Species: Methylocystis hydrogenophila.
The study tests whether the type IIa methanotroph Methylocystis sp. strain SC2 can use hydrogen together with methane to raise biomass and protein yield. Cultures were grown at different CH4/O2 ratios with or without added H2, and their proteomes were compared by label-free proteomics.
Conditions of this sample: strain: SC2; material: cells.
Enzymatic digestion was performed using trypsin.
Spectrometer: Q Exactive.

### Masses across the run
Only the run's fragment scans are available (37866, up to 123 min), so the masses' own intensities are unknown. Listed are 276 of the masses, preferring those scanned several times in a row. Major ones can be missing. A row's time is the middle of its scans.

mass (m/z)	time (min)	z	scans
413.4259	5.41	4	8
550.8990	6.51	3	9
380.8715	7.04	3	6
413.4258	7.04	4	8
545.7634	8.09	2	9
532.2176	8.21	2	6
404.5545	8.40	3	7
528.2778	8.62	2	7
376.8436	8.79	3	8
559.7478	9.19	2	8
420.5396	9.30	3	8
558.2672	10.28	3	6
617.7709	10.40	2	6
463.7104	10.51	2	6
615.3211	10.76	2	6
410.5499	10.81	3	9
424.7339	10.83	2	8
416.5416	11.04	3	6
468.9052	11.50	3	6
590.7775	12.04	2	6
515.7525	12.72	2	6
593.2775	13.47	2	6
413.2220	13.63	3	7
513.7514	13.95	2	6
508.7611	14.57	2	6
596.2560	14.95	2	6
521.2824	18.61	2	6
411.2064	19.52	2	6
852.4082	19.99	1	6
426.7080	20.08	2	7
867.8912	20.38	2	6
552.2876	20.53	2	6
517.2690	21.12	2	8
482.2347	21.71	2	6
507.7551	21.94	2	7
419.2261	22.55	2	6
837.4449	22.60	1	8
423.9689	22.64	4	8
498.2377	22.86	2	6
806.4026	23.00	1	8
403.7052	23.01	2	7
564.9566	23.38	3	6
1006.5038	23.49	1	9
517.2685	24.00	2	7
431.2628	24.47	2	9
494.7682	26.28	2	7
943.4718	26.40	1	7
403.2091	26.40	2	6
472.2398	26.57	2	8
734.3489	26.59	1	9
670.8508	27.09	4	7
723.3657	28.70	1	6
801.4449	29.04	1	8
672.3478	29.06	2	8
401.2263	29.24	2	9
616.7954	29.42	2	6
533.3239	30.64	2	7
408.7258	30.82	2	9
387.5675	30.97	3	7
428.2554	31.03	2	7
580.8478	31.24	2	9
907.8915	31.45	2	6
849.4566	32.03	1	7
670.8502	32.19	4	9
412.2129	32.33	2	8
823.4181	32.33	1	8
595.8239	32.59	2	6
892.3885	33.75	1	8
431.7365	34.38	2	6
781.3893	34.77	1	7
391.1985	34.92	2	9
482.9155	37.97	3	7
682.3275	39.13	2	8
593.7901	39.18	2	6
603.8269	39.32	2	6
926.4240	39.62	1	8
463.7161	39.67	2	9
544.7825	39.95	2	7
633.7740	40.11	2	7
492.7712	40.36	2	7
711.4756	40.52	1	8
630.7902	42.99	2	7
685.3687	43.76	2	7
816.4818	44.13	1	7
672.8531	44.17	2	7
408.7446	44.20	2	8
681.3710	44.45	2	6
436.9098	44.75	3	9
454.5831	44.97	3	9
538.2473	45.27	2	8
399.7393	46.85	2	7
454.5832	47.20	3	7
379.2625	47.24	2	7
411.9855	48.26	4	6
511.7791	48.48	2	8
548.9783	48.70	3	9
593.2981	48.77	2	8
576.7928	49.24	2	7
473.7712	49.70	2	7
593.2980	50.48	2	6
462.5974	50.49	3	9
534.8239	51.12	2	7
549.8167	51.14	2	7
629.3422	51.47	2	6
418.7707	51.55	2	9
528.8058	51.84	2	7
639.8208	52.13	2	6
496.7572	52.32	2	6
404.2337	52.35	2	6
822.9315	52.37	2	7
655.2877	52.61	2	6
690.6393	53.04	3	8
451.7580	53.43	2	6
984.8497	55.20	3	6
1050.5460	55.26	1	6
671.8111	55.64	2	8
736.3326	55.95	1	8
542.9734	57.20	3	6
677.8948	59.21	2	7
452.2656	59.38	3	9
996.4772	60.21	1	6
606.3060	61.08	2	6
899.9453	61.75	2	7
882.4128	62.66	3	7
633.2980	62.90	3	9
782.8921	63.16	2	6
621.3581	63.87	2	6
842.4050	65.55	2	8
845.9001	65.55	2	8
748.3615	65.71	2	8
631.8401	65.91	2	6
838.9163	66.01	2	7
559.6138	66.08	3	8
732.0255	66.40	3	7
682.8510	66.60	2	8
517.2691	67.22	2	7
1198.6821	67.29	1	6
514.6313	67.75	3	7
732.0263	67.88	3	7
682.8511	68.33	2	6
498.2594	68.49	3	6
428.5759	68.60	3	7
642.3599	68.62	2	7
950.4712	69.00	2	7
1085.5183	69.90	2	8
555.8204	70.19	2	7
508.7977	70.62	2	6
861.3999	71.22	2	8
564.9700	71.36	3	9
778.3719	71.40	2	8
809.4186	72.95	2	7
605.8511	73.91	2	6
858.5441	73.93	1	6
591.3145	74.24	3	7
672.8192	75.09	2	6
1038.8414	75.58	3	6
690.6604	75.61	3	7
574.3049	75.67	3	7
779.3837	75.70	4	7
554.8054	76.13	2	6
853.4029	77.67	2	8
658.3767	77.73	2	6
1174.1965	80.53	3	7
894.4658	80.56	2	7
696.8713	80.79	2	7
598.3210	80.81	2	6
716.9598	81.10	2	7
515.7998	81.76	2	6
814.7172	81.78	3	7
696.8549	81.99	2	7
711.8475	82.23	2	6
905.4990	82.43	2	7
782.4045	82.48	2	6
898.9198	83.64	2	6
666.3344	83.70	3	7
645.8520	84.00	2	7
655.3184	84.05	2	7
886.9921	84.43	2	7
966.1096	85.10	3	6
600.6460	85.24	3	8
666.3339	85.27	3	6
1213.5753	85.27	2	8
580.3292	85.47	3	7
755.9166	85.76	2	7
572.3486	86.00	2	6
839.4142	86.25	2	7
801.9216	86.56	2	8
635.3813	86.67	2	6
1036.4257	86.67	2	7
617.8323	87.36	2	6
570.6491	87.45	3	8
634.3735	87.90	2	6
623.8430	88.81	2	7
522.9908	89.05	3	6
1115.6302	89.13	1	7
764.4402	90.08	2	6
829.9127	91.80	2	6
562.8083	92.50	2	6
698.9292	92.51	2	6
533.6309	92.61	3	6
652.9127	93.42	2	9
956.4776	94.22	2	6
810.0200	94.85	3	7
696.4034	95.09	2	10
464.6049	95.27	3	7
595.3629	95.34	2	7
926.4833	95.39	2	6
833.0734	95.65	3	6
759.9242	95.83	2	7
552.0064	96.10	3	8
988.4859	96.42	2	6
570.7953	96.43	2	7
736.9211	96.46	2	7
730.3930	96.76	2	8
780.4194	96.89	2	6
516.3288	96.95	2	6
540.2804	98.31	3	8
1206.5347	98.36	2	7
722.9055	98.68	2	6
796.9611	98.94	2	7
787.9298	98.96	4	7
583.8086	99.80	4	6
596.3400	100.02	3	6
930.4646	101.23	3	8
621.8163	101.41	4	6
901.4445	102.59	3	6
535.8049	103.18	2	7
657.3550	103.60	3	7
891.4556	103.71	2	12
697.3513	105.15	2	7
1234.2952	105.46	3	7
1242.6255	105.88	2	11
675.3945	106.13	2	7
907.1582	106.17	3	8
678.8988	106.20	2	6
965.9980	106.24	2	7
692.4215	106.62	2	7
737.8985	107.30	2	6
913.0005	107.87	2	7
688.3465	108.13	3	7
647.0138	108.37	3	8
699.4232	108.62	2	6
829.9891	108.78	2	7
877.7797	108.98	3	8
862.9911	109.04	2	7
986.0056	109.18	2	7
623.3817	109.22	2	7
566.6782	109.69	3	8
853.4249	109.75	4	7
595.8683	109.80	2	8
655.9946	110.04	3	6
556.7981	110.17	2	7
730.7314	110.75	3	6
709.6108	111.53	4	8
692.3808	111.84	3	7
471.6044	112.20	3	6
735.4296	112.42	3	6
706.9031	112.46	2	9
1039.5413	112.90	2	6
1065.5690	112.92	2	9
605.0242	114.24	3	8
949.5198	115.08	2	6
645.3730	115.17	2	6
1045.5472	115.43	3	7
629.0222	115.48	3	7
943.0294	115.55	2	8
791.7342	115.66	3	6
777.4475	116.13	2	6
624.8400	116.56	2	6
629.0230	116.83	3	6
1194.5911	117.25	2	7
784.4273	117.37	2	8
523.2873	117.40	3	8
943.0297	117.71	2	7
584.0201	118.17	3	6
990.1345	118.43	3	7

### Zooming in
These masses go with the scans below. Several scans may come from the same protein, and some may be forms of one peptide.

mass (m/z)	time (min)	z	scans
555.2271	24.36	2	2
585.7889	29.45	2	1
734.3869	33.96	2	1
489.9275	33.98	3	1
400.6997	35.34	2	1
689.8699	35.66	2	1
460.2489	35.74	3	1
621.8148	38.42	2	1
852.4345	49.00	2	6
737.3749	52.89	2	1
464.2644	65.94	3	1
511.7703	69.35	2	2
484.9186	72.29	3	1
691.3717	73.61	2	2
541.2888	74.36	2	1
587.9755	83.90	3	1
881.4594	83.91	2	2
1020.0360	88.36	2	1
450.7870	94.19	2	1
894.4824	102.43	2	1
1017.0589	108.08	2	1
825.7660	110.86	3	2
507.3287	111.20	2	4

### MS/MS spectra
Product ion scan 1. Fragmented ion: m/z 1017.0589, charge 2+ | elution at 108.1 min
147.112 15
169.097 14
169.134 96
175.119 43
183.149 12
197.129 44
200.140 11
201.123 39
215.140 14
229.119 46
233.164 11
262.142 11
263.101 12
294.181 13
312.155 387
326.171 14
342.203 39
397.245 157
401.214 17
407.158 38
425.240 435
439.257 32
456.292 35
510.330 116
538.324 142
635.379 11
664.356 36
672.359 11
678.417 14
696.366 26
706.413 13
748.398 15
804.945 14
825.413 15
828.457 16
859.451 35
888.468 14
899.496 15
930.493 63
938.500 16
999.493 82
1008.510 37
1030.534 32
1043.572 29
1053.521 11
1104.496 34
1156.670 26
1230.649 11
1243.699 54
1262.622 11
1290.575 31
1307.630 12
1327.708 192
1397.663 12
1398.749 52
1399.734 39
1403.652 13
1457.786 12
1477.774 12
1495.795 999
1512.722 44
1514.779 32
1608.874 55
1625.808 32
Peptide: PVDLIPAPSIMAGVSELPAR
Certainty: secure
Peak assignments:
internal-PA	169.097
a2	169.134
y1	175.119
b2	197.129
internal-SI	201.123
internal-DL	229.119
b3	312.155
internal-DLI	342.203
a4	397.245
b4	425.240
internal-DLIP	439.257
y4	456.292
a5	510.330
b5	538.324
b6	635.379
y13(2+)	664.356
a7	678.417
b7	706.413
y15(2+)	748.398
y16(2+)	804.945
y8	828.457
y9	899.496
y10	1030.534
y12	1230.649
y13	1327.708
y14	1398.749
y15-H2O	1477.774
y15	1495.795
y16	1608.874

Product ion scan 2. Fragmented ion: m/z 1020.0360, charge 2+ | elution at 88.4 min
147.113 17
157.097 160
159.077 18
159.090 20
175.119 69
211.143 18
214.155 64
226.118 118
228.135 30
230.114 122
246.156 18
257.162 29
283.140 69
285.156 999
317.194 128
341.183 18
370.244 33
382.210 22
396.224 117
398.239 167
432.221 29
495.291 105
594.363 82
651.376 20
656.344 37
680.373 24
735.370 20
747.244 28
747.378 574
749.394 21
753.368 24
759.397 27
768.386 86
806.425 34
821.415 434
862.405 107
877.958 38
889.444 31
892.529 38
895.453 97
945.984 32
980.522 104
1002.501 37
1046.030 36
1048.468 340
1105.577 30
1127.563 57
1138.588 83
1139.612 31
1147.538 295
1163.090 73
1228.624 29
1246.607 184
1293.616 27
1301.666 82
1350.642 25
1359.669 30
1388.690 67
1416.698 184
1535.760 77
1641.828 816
Peptide: GVQIPQGLVVGEDPAFDAAR
Certainty: probable
Peak assignments:
b2	157.097
y1	175.119
internal-IP	211.143
internal-PQ	226.118
internal-VQ	228.135
y2	246.156
a3	257.162
internal-PQG	283.140
b3	285.156
y3	317.194
a4	370.244
internal-IPQG	396.224
b4	398.239
y4	432.221
b5	495.291
internal-PQGLVV	594.363
b7	680.373
y7	747.378
y16(2+)	821.415
y8	862.405
y17(2+)	877.958
b9	892.529
y10	1048.468
y11	1147.538
y12	1246.607
y16	1641.828

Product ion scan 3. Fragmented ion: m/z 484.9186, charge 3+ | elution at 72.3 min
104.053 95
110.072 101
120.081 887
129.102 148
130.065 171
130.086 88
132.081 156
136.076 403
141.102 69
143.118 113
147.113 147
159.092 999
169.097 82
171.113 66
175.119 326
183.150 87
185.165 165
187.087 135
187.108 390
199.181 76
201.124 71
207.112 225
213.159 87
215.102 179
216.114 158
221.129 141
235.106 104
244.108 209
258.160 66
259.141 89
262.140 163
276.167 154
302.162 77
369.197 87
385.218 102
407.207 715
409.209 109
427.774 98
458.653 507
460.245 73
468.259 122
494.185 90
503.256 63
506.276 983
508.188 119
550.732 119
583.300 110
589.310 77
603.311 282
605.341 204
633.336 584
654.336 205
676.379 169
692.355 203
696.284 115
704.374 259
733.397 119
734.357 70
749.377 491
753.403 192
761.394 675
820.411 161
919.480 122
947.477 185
Peptide: RVETFAGWVMTR
Certainty: secure
Peak assignments:
imm(M)	104.053
b2-NH3(2+)	120.081
imm(W)	159.092
y1	175.119
internal-GW-CO	216.114
internal-GW	244.108
y2-NH3	259.141
y2	276.167
b3	385.218
y3	407.207
b4-H2O	468.259
y4	506.276
a5	605.341
b5	633.336
a6	676.379
y5	692.355
b6	704.374
a7	733.397
y6	749.377
b7	761.394
y7	820.411
a8	919.480
b8	947.477

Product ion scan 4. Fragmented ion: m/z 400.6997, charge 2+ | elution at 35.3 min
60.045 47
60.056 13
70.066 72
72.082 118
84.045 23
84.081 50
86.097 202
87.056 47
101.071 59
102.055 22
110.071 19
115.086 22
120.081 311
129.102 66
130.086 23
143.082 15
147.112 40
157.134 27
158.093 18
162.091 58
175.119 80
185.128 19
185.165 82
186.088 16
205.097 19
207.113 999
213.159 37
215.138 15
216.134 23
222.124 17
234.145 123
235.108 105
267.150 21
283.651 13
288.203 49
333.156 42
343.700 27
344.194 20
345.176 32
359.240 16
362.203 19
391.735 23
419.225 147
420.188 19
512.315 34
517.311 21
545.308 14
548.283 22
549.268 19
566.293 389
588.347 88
Peptide: SFFGQSK
Certainty: secure
Peak assignments:
a1	60.045
imm(Q-NH3)	84.045
imm(K-NH3)	84.081
imm(Q)	101.071
imm(F)	120.081
y1-H2O	129.102
y1-NH3	130.086
y1	147.112
internal-GQ-CO	158.093
internal-GQ	186.088
internal-FG	205.097
a2	207.113
y2-H2O	216.134
y2	234.145
b2	235.108
y5(2+)	283.651
internal-FGQ	333.156
y3-H2O	344.194
y3-NH3	345.176
y3	362.203
y4	419.225
internal-FGQS	420.188
y5-H2O	548.283
y5-NH3	549.268
y5	566.293

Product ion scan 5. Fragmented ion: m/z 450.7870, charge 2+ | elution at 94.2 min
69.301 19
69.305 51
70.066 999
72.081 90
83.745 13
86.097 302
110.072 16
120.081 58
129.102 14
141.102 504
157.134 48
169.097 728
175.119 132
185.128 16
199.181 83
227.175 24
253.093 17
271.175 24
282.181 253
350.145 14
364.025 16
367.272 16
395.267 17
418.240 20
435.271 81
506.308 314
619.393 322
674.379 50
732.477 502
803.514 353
Peptide: PALLAFLR
Certainty: probable
Peak assignments:
imm(P)	70.066
imm(L/I)	86.097
imm(F)	120.081
a2	141.102
internal-AL-CO	157.134
b2	169.097
y1	175.119
internal-AL	185.128
internal-LL-CO	199.181
internal-LL	227.175
y2-NH3	271.175
b3	282.181
a4	367.272
b4	395.267
y3	435.271
y4	506.308
y5	619.393
y6	732.477
y7	803.514

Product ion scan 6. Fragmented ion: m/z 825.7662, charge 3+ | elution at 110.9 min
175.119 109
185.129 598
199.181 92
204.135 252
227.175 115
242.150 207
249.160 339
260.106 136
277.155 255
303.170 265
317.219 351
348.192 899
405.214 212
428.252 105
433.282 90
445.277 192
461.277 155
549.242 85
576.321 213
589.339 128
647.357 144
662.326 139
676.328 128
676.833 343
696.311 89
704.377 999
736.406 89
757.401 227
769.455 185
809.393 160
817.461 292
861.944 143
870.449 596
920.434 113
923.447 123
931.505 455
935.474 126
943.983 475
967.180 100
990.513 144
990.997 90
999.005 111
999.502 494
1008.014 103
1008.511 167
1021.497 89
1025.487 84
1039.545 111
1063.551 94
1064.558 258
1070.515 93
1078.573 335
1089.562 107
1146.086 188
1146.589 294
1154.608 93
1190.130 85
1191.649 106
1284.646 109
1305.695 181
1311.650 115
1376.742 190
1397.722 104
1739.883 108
Peptide: ALYLQFPEHANLFNIGAMQLGK
Certainty: secure
Peak assignments:
b2	185.129
y2	204.135
internal-LQ	242.150
internal-LY-CO	249.160
internal-MQ	260.106
internal-LY	277.155
y3	317.219
b3	348.192
internal-YLQ	405.214
y4-NH3	428.252
a4	433.282
y4	445.277
b4	461.277
internal-PEHAN	549.242
y5	576.321
b5	589.339
y6	647.357
internal-PEHANL	662.326
y7	704.377
b6	736.406
y14(2+)	757.401
y8	817.461
y16-NH3(2+)	861.944
y16(2+)	870.449
y9	931.505
y17-NH3(2+)	935.474
y17(2+)	943.983
y18-H2O(2+)	999.005
y18-NH3(2+)	999.502
y18(2+)	1008.014
y18(2+) 13C	1008.511
y19(2+)	1064.558
y10	1078.573
y20(2+)	1146.086
y20(2+) 13C	1146.589
y11	1191.649
b11	1284.646
y12	1305.695
y13	1376.742
b12	1397.722
y16	1739.883

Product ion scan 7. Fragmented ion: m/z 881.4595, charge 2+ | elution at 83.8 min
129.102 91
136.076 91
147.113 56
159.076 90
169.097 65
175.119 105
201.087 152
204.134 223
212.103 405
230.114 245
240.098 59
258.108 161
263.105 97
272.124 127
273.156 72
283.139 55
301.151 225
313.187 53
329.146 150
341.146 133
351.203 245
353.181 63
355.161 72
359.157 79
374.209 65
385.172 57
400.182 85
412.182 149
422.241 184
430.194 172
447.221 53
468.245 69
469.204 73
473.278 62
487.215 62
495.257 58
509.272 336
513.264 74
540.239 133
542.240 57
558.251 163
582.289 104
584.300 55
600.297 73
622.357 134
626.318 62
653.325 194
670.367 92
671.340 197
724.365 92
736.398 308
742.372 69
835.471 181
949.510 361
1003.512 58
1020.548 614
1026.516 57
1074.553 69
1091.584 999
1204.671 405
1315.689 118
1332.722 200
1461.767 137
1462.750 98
Peptide: ASAAEQLAANVNLSAFGK
Certainty: secure
Peak assignments:
y1-H2O	129.102
y1	147.113
b2	159.076
internal-AE	201.087
y2	204.134
b3-H2O	212.103
b3	230.114
internal-EQ-H2O	240.098
internal-EQ	258.108
internal-AAE	272.124
a4	273.156
b4-H2O	283.139
b4	301.151
internal-QLA	313.187
internal-AEQ	329.146
y3	351.203
internal-SAAE	359.157
internal-AAEQ	400.182
b5-H2O	412.182
y4	422.241
b5	430.194
y5	509.272
b6-H2O	540.239
b6	558.251
y6	622.357
b7-H2O	653.325
b7	671.340
b8-H2O	724.365
y7	736.398
b8	742.372
y8	835.471
y9	949.510
y10-NH3	1003.512
y10	1020.548
b11	1026.516
y11-NH3	1074.553
y11	1091.584
y12	1204.671
y13-NH3	1315.689
y13	1332.722
y14	1461.767

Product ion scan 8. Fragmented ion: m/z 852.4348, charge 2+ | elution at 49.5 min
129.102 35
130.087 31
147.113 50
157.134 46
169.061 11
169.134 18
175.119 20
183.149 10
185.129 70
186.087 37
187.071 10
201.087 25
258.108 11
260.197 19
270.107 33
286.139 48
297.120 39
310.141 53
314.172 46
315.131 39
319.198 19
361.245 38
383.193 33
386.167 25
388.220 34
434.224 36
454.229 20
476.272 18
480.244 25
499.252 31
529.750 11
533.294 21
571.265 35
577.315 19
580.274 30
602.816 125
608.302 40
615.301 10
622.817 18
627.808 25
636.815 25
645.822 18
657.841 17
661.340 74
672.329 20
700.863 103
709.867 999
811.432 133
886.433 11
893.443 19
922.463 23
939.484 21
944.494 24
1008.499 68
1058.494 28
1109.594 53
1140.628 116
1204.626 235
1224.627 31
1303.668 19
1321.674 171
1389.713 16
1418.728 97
Peptide: unidentified

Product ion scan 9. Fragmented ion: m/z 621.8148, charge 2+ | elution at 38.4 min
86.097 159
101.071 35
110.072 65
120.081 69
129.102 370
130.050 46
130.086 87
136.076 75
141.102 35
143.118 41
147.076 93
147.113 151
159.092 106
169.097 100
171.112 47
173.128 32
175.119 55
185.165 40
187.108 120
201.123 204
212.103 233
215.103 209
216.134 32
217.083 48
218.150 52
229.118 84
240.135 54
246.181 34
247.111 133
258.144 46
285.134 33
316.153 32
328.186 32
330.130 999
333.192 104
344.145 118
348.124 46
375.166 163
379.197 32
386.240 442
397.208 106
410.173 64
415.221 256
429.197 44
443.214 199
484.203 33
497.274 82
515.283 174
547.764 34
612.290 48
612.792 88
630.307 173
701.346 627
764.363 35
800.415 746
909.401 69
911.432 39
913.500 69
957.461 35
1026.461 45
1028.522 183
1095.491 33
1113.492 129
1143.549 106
Peptide: VDDIVADEPAAK
Certainty: secure
Peak assignments:
imm(L/I)	86.097
y1-H2O	129.102
y1-NH3	130.086
internal-PA-CO	141.102
internal-VA-CO	143.118
y1	147.113
internal-PA	169.097
internal-VA	171.112
a2	187.108
y2-NH3	201.123
b2	215.103
y2	218.150
internal-DI	229.118
internal-PAA	240.135
internal-DIV	328.186
b3	330.130
internal-DDI	344.145
y4	386.240
a4	415.221
b4	443.214
y5-H2O	497.274
y5	515.283
y6	630.307
y7	701.346
y8	800.415
y9	913.500
y10	1028.522
y11	1143.549

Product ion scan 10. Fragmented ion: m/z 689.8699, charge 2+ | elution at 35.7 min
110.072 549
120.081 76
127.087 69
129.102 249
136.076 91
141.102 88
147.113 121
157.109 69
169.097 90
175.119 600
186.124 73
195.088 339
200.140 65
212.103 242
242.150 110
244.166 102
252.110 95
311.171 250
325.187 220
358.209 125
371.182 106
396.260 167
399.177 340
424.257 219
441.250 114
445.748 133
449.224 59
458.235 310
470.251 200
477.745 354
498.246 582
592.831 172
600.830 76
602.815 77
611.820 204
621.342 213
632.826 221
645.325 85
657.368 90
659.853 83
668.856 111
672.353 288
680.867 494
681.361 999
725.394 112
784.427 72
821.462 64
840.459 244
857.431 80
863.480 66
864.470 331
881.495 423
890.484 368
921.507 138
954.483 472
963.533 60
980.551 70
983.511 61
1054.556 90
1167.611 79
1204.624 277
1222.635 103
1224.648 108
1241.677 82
Peptide: HGGFVPGIRPGER
Certainty: secure
Peak assignments:
imm(H)	110.072
imm(F)	120.081
y1-H2O	157.109
y1	175.119
b2	195.088
b3	252.110
a4	371.182
b4	399.177
y8(2+)	441.250
y4	458.235
a5	470.251
b5	498.246
y11(2+)	592.831
b12(2+)	602.815
y12(2+)	621.342
precursor-H2O(2+)	680.867
precursor-NH3(2+)	681.361
y8-H2O	863.480
y8-NH3	864.470
y8	881.495
b9	921.507
y9-NH3	963.533
b12	1204.624
y12-NH3	1224.648
y12	1241.677

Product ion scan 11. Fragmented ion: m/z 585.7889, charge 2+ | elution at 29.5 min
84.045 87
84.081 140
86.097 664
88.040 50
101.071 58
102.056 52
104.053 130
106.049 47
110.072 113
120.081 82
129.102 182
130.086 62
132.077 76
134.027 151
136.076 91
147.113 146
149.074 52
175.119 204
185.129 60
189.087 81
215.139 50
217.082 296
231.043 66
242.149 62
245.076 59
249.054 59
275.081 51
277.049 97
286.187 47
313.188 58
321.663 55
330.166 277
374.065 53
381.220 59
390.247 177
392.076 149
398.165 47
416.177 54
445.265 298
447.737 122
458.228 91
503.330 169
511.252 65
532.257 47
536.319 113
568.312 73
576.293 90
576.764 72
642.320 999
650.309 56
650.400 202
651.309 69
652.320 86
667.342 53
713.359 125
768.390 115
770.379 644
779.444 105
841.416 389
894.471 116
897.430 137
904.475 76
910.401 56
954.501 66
Peptide: TDLAGAPSPGER
Certainty: secure
Peak assignments:
imm(E-H2O)	84.045
imm(L/I)	86.097
imm(D)	88.040
imm(E)	102.056
y1	175.119
internal-LA	185.129
a2	189.087
b2	217.082
internal-LAG	242.149
internal-LAGA	313.188
y6(2+)	321.663
b3	330.166
b5	458.228
b6-H2O	511.252
y6	642.320
y8	770.379
y9	841.416
y10	954.501

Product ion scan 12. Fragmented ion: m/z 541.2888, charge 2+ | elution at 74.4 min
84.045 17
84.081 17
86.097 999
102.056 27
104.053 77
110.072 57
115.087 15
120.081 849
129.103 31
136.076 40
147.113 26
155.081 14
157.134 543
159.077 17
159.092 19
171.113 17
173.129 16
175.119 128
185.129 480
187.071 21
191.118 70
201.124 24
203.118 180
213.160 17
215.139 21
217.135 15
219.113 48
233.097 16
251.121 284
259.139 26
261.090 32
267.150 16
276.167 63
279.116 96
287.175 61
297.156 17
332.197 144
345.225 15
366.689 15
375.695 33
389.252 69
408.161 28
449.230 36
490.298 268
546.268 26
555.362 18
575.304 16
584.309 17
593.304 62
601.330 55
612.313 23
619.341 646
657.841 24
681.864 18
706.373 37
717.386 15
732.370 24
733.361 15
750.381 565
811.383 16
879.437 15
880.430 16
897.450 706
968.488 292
Peptide: LAFMETLTR
Certainty: secure
Peak assignments:
imm(E-H2O)	84.045
imm(L/I)	86.097
imm(E)	102.056
imm(M)	104.053
imm(F)	120.081
a2	157.134
y1	175.119
b2	185.129
internal-AF-CO	191.118
internal-TL	215.139
internal-AF	219.113
internal-ME-CO	233.097
internal-FM-CO	251.121
y2-NH3	259.139
internal-ME	261.090
y2	276.167
internal-FM	279.116
b3	332.197
y6-H2O(2+)	366.689
y6(2+)	375.695
y3	389.252
internal-FME	408.161
y7(2+)	449.230
y4	490.298
y5-H2O	601.330
y5	619.341
y6-H2O	732.370
y6-NH3	733.361
y6	750.381
y7-H2O	879.437
y7-NH3	880.430
y7	897.450
y8	968.488

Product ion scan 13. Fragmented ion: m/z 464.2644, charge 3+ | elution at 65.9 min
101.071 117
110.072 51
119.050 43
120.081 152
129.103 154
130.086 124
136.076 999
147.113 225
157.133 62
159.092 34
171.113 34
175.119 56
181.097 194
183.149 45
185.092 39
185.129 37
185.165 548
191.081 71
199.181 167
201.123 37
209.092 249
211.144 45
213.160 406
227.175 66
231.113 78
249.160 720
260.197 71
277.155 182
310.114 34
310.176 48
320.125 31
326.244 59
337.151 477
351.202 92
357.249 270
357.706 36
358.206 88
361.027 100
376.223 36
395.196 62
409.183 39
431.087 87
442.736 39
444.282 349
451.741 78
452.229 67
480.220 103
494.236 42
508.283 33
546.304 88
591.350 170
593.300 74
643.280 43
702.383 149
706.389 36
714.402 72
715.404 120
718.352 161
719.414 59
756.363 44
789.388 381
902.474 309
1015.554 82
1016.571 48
Peptide: YIVLLAGDHVYK
Certainty: probable
Peak assignments:
imm(H)	110.072
y1-H2O	129.103
y1-NH3	130.086
imm(Y)	136.076
y1	147.113
internal-LA-CO	157.133
internal-LA	185.129
internal-IV-CO	185.165
internal-LL-CO	199.181
internal-IV	213.160
internal-LL	227.175
a2	249.160
b2	277.155
internal-GDH	310.114
y2	310.176
internal-IVL	326.244
b3	376.223
y7(2+)	395.196
internal-GDHV	409.183
y8-H2O(2+)	442.736
y8(2+)	451.741
y9(2+)	508.283
y4	546.304
y6	718.352
y7	789.388
y8	902.474
y9	1015.554

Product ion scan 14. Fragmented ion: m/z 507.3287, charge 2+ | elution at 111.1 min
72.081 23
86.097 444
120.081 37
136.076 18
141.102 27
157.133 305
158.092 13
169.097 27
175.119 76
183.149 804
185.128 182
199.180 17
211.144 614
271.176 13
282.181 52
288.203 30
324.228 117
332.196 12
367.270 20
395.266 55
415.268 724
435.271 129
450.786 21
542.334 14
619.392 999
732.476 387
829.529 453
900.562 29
Peptide: LAPLLAFLR
Certainty: secure
Peak assignments:
imm(L/I)	86.097
imm(F)	120.081
internal-AP-CO	141.102
a2	157.133
y1-NH3	158.092
internal-AP	169.097
y1	175.119
internal-PL-CO	183.149
b2	185.128
internal-PL	211.144
y2-NH3	271.176
b3	282.181
y2	288.203
internal-PLL	324.228
internal-LAF	332.196
a4	367.270
b4	395.266
y7(2+)	415.268
y3	435.271
y8(2+)	450.786
internal-PLLAF	542.334
y5	619.392
y6	732.476
y7	829.529
y8	900.562

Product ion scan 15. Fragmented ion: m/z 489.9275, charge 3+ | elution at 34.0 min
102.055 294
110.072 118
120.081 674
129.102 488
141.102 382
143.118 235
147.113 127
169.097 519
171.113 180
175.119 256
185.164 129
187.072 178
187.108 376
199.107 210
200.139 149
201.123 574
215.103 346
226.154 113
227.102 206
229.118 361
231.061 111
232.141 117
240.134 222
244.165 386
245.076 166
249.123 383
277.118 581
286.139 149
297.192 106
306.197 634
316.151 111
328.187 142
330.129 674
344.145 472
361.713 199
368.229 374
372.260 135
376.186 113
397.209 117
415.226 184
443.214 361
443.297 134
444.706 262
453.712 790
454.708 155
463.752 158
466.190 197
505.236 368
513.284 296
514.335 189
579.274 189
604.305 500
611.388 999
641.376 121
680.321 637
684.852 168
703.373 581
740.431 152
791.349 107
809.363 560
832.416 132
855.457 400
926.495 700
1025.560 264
Against scan 9, this peptide measures about 225.15 Da heavier. The peaks in common include scan 9's b2, b3, b4 and y1. Moved by the same mass: that scan's y2 to 443.297 (y4 here), y4 to 611.388 (y6 here), y5 to 740.431 (y7 here), y6 to 855.457 (y8 here), y7 to 926.495 (y9 here).
Peptide: VDDIVADEPAAKPK
Certainty: secure
Peak assignments:
imm(E)	102.055
y1-H2O	129.102
y1	147.113
a2	187.108
b2	215.103
y2-H2O	226.154
internal-PAA	240.134
y2	244.165
internal-VAD	286.139
internal-AKP	297.192
y6(2+)	306.197
internal-DIV	328.187
b3	330.129
internal-DDI	344.145
y7-H2O(2+)	361.713
internal-PAAK	368.229
y3	372.260
b4	443.214
y4	443.297
y9(2+)	463.752
y10(2+)	513.284
y5	514.335
y6	611.388
y13(2+)	684.852
y7	740.431
y8	855.457
y9	926.495
y10	1025.560

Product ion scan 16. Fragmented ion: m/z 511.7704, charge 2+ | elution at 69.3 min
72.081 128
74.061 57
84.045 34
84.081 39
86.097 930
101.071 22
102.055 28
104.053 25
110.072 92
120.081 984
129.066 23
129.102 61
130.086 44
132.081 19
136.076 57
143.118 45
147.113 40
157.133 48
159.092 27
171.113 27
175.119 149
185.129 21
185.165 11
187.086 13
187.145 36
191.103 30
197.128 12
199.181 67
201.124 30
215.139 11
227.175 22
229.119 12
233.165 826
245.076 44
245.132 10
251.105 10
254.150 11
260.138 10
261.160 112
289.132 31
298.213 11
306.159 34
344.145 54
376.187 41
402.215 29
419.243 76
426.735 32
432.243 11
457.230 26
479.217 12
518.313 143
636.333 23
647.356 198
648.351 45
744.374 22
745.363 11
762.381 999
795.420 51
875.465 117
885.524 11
Peptide: FIDEVLMR
Certainty: secure
Peak assignments:
imm(V)	72.081
imm(E-H2O)	84.045
imm(L/I)	86.097
imm(E)	102.055
imm(M)	104.053
imm(F)	120.081
y1	175.119
internal-ID-CO	201.124
internal-ID	229.119
a2	233.165
internal-DE	245.076
internal-LM	245.132
b2	261.160
y2-NH3	289.132
y2	306.159
internal-DEV	344.145
b3	376.187
y3-NH3	402.215
y3	419.243
internal-IDEV	457.230
y4	518.313
y5	647.356
y6-H2O	744.374
y6	762.381
y7	875.465

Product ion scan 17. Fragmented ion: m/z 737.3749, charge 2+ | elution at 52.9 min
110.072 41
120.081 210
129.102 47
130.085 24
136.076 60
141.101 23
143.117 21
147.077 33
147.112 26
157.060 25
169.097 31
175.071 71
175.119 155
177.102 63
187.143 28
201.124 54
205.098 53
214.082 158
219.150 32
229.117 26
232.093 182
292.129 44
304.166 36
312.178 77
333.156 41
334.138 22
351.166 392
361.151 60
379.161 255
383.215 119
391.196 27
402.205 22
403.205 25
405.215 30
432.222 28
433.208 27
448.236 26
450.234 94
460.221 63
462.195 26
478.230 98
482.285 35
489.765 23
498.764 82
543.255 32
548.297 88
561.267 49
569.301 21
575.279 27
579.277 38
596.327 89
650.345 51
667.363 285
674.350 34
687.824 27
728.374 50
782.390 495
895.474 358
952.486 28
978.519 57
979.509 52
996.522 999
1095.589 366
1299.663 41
Peptide: no reliable match

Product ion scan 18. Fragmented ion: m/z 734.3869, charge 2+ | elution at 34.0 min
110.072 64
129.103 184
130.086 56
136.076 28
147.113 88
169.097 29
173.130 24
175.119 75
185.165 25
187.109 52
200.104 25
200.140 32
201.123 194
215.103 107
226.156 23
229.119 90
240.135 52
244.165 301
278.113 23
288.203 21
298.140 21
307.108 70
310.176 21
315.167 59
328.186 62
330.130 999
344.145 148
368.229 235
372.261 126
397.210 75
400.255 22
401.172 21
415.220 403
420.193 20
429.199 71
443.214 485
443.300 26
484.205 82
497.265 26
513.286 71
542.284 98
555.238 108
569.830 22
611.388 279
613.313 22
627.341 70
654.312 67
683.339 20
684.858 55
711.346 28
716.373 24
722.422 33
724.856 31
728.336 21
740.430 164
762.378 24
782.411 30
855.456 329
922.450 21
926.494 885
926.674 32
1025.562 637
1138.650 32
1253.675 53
The same neutral mass as scan 15, at another charge and at about the same time. The peaks in common include that scan's y4, y6, y7, y8, y9, y10, y10(2+) and y13(2+).
Peptide: VDDIVADEPAAKPK
Certainty: secure
Peak assignments:
y1-H2O	129.103
y1-NH3	130.086
y1	147.113
internal-PA	169.097
a2	187.109
internal-AK	200.140
internal-DI-CO	201.123
b2	215.103
y2-H2O	226.156
internal-DI	229.119
internal-PAA	240.135
y2	244.165
internal-EPA	298.140
internal-DIV	328.186
b3	330.130
internal-DDI	344.145
internal-PAAK	368.229
y3	372.261
a4	415.220
b4	443.214
y4	443.300
y10(2+)	513.286
b5	542.284
y11(2+)	569.830
y6	611.388
y12(2+)	627.341
y13(2+)	684.858
y7-H2O	722.422
y7	740.430
y8	855.456
y9	926.494
y10	1025.562
y11	1138.650
y12	1253.675

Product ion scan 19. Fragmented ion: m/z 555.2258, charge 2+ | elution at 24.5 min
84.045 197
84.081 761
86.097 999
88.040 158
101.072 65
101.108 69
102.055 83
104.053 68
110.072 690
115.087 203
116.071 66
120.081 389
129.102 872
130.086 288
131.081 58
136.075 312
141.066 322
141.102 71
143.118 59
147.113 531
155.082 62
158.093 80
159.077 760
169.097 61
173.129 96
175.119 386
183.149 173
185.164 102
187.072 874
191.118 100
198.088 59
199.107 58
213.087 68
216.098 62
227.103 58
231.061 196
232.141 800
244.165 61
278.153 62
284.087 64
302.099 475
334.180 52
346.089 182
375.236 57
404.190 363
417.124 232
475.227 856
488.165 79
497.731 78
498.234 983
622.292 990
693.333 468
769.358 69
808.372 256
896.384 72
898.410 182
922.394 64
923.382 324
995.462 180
Peptide: ADDDAFAGDGR
Certainty: secure
Peak assignments:
imm(D)	88.040
imm(F)	120.081
y1-NH3	158.093
a2	159.077
y1	175.119
b2	187.072
internal-DD	231.061
y2	232.141
b3-H2O	284.087
b3	302.099
internal-DDD	346.089
y4	404.190
b4	417.124
y5	475.227
b5	488.165
y6	622.292
y7	693.333
y9	923.382

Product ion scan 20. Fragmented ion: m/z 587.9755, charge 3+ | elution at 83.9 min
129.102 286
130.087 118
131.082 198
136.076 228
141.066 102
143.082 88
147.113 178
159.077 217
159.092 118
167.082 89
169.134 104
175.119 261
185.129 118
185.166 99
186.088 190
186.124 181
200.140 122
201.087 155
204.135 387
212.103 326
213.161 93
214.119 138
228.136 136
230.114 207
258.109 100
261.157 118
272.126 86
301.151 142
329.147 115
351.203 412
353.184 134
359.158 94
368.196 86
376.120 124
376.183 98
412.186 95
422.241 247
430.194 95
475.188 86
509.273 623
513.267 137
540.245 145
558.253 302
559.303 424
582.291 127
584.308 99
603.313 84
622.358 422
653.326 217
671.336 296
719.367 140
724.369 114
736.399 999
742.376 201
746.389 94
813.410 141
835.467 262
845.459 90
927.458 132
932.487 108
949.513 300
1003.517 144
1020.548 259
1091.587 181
Same neutral mass as scan 7, at another charge and at about the same time. Recurring here: scan 7's y4, y5, y6, y7, y8, y9, y10 and y11.
Peptide: ASAAEQLAANVNLSAFGK
Certainty: secure
Peak assignments:
y1-H2O	129.102
y1-NH3	130.087
a2	131.082
b2-H2O	141.066
internal-AA	143.082
y1	147.113
b2	159.077
internal-LA	185.129
internal-AN	186.088
y2-H2O	186.124
internal-NL-CO	200.140
internal-AE	201.087
y2	204.135
b3-H2O	212.103
internal-NV	214.119
internal-NL	228.136
b3	230.114
internal-EQ	258.109
internal-AAE	272.126
b4	301.151
internal-AEQ	329.147
y3	351.203
internal-SAAE	359.158
b5-H2O	412.186
y4	422.241
b5	430.194
y5	509.273
b6-H2O	540.245
b6	558.253
y6	622.358
b7-H2O	653.326
b7	671.336
y7-NH3	719.367
b8-H2O	724.369
y7	736.399
b8	742.376
b9	813.410
y8	835.467
b10	927.458
y9-NH3	932.487
y9	949.513
y10-NH3	1003.517
y10	1020.548
y11	1091.587

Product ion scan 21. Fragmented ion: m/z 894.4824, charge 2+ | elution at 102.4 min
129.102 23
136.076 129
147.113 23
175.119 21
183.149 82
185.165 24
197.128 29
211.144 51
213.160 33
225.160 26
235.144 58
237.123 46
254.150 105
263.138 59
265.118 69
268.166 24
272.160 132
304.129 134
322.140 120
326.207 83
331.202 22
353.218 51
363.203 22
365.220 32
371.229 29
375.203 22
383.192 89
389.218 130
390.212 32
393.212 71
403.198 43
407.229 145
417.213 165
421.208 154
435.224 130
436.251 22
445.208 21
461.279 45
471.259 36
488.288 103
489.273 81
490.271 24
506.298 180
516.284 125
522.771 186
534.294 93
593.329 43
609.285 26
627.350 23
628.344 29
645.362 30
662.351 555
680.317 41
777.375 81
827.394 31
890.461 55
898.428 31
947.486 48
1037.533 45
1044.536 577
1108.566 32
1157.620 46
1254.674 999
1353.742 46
Peptide: LGTYVPLPGIDPEAFAK
Certainty: secure
Peak assignments:
y1-H2O	129.102
imm(Y)	136.076
y1	147.113
internal-PL-CO	183.149
internal-VP	197.128
internal-PL	211.144
internal-YV-CO	235.144
internal-TY-CO	237.123
b3-H2O	254.150
internal-YV	263.138
internal-TY	265.118
internal-LPG	268.166
b3	272.160
internal-GTY-H2O	304.129
internal-GTY	322.140
y3	365.220
internal-PGID	383.192
a4	407.229
b4-H2O	417.213
internal-GTYV	421.208
b4	435.224
y4	436.251
internal-PEAF	445.208
a5	506.298
b5-H2O	516.284
y10(2+)	522.771
b5	534.294
internal-PLPGID	593.329
internal-PGIDPE	609.285
y6	662.351
y7	777.375
y8	890.461
y9	947.486
y10	1044.536
y11	1157.620
y12	1254.674
y13	1353.742

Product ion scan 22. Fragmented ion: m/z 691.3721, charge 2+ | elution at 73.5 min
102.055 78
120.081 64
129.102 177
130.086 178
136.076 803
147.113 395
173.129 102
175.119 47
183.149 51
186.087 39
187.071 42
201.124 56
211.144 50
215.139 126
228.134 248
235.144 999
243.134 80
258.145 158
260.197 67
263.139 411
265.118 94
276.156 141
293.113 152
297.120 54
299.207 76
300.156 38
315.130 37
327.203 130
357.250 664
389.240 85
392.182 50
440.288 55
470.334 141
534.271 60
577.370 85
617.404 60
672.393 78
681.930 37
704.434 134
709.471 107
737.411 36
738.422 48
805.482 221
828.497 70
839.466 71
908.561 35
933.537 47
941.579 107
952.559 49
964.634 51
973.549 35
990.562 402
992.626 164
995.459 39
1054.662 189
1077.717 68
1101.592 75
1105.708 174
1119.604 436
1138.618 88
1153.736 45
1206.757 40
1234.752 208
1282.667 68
Peptide: VYEGQTSFLPLK
Certainty: secure
Peak assignments:
imm(E)	102.055
imm(F)	120.081
y1-H2O	129.102
y1-NH3	130.086
imm(Y)	136.076
y1	147.113
internal-LP-CO	183.149
internal-GQ	186.087
internal-EG	187.071
internal-LP	211.144
a2	235.144
y2	260.197
b2	263.139
internal-YE-CO	265.118
internal-YE	293.113
internal-EGQ-H2O	297.120
internal-EGQ	315.130
y3	357.250
b3	392.182
y4	470.334
y5	617.404
y6	704.434
y7	805.482
y8	933.537
y9	990.562
y10-H2O	1101.592
y10	1119.604
y11	1282.667
Further peaks fit a co-eluting peptide: GGLVLLRPSVLEK, charge 2, m/z 690.93; its peaks: b3 228.134, y2 276.156, b4 327.203, y3 389.240, b5 440.288, y6 672.393, b7 709.471, y7 828.497, y8 941.579, b10 992.626, y9 1054.662, b11 1105.708, y10 1153.736, b12 1234.752

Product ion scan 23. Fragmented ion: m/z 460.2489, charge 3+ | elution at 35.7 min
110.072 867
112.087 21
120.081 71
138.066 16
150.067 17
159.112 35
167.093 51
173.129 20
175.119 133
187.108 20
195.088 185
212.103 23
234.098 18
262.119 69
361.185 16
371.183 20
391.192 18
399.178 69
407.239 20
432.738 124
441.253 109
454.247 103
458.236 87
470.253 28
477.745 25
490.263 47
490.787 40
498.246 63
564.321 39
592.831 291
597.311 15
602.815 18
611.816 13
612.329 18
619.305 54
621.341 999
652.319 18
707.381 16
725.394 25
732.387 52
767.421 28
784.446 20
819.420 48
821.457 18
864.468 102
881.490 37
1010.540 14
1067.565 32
Same neutral mass as scan 10, in a different charge state and at about the same time. Recurring here: that scan's b5, b12(2+), y1, y4, y8, y8(2+), y11(2+) and y12(2+).
Peptide: HGGFVPGIRPGER
Certainty: secure
Peak assignments:
imm(H)	110.072
imm(R-NH3)	112.087
imm(F)	120.081
a2	167.093
y1	175.119
b2	195.088
b3-H2O	234.098
internal-GGF	262.119
y3	361.185
a4	371.183
b4	399.178
y8-NH3(2+)	432.738
y8(2+)	441.253
precursor-H2O(3+)	454.247
y4	458.236
a5	470.253
y9(2+)	490.787
b5	498.246
y10(2+)	564.321
y11(2+)	592.831
y5-NH3	597.311
b12(2+)	602.815
y12(2+)	621.341
b7	652.319
y7-NH3	767.421
y7	784.446
y8-NH3	864.468
y8	881.490
Further peaks fit a co-eluting peptide: VSLEVSER, charge 2, m/z 459.75; its peaks: b2 187.108, y3 391.192, y4 490.263, y5 619.305, y6 732.387, y7 819.420

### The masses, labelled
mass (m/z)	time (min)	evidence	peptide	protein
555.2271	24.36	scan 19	ADDDAFAGDGR	Anti-sigma factor NepR domain-containing protein (A0ABX6EHV1)
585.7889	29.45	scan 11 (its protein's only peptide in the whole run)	TDLAGAPSPGER	ctaG (rests on one peptide)
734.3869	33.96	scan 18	VDDIVADEPAAKPK	D-alanyl-D-alanine carboxypeptidase (A0A3G8M1F2)
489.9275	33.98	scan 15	VDDIVADEPAAKPK	D-alanyl-D-alanine carboxypeptidase (A0A3G8M1F2)
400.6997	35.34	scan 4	SFFGQSK	secY
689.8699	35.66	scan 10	HGGFVPGIRPGER	secY
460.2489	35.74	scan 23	HGGFVPGIRPGER	secY
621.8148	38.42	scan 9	VDDIVADEPAAK	D-alanyl-D-alanine carboxypeptidase (A0A3G8M1F2)
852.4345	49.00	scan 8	not assigned	-
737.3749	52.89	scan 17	not assigned	-
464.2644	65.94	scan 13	YIVLLAGDHVYK	glgC
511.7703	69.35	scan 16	FIDEVLMR	secY
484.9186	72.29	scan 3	RVETFAGWVMTR	Anti-sigma factor NepR domain-containing protein (A0ABX6EHV1)
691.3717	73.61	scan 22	VYEGQTSFLPLK	secY
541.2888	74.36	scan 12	LAFMETLTR	xth
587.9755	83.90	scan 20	ASAAEQLAANVNLSAFGK	secY
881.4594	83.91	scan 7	ASAAEQLAANVNLSAFGK	secY
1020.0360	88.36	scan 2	GVQIPQGLVVGEDPAFDAAR	glgC
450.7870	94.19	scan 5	PALLAFLR	-
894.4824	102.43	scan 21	LGTYVPLPGIDPEAFAK	secY
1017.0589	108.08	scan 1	PVDLIPAPSIMAGVSELPAR	Uncharacterized protein (A0ABX6EGZ5)
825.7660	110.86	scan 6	ALYLQFPEHANLFNIGAMQLGK	D-alanyl-D-alanine carboxypeptidase (A0A3G8M1F2)
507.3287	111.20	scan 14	LAPLLAFLR	xth

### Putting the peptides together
- Scans 2 and 13: 2 peptides of Glucose-1-phosphate adenylyltransferase (glgC, A0ABX6EI26, Methylocystis rosea). These scans cover residues 128-139 and 380-399 of its 420 residues.
- Scans 3 and 19: 2 peptides of Anti-sigma factor NepR domain-containing protein (F7D13_09575, A0ABX6EHV1, Methylocystis rosea). These scans cover residues 23-33 and 42-53 of its 130 residues.
- Scans 4, 7, 10, 16, 20, 21, 22 and 23: 6 peptides of Protein translocase subunit SecY (secY, A0ABX6EII0, Methylocystis rosea). These scans cover residues 2-19, 39-62, 258-269, 350-362 and 366-373 of its 446 residues.
- Scans 6, 9, 15 and 18: 3 peptides of D-alanyl-D-alanine carboxypeptidase (EHO51_01420, A0A3G8M1F2, Methylocystis rosea). These scans cover residues 175-196 and 428-441 of its 471 residues.
- Scans 12 and 14: 2 peptides of Exodeoxyribonuclease III (xth, A0A3G8M999, Methylocystis rosea). These scans cover residues 15-23 and 126-134 of its 261 residues.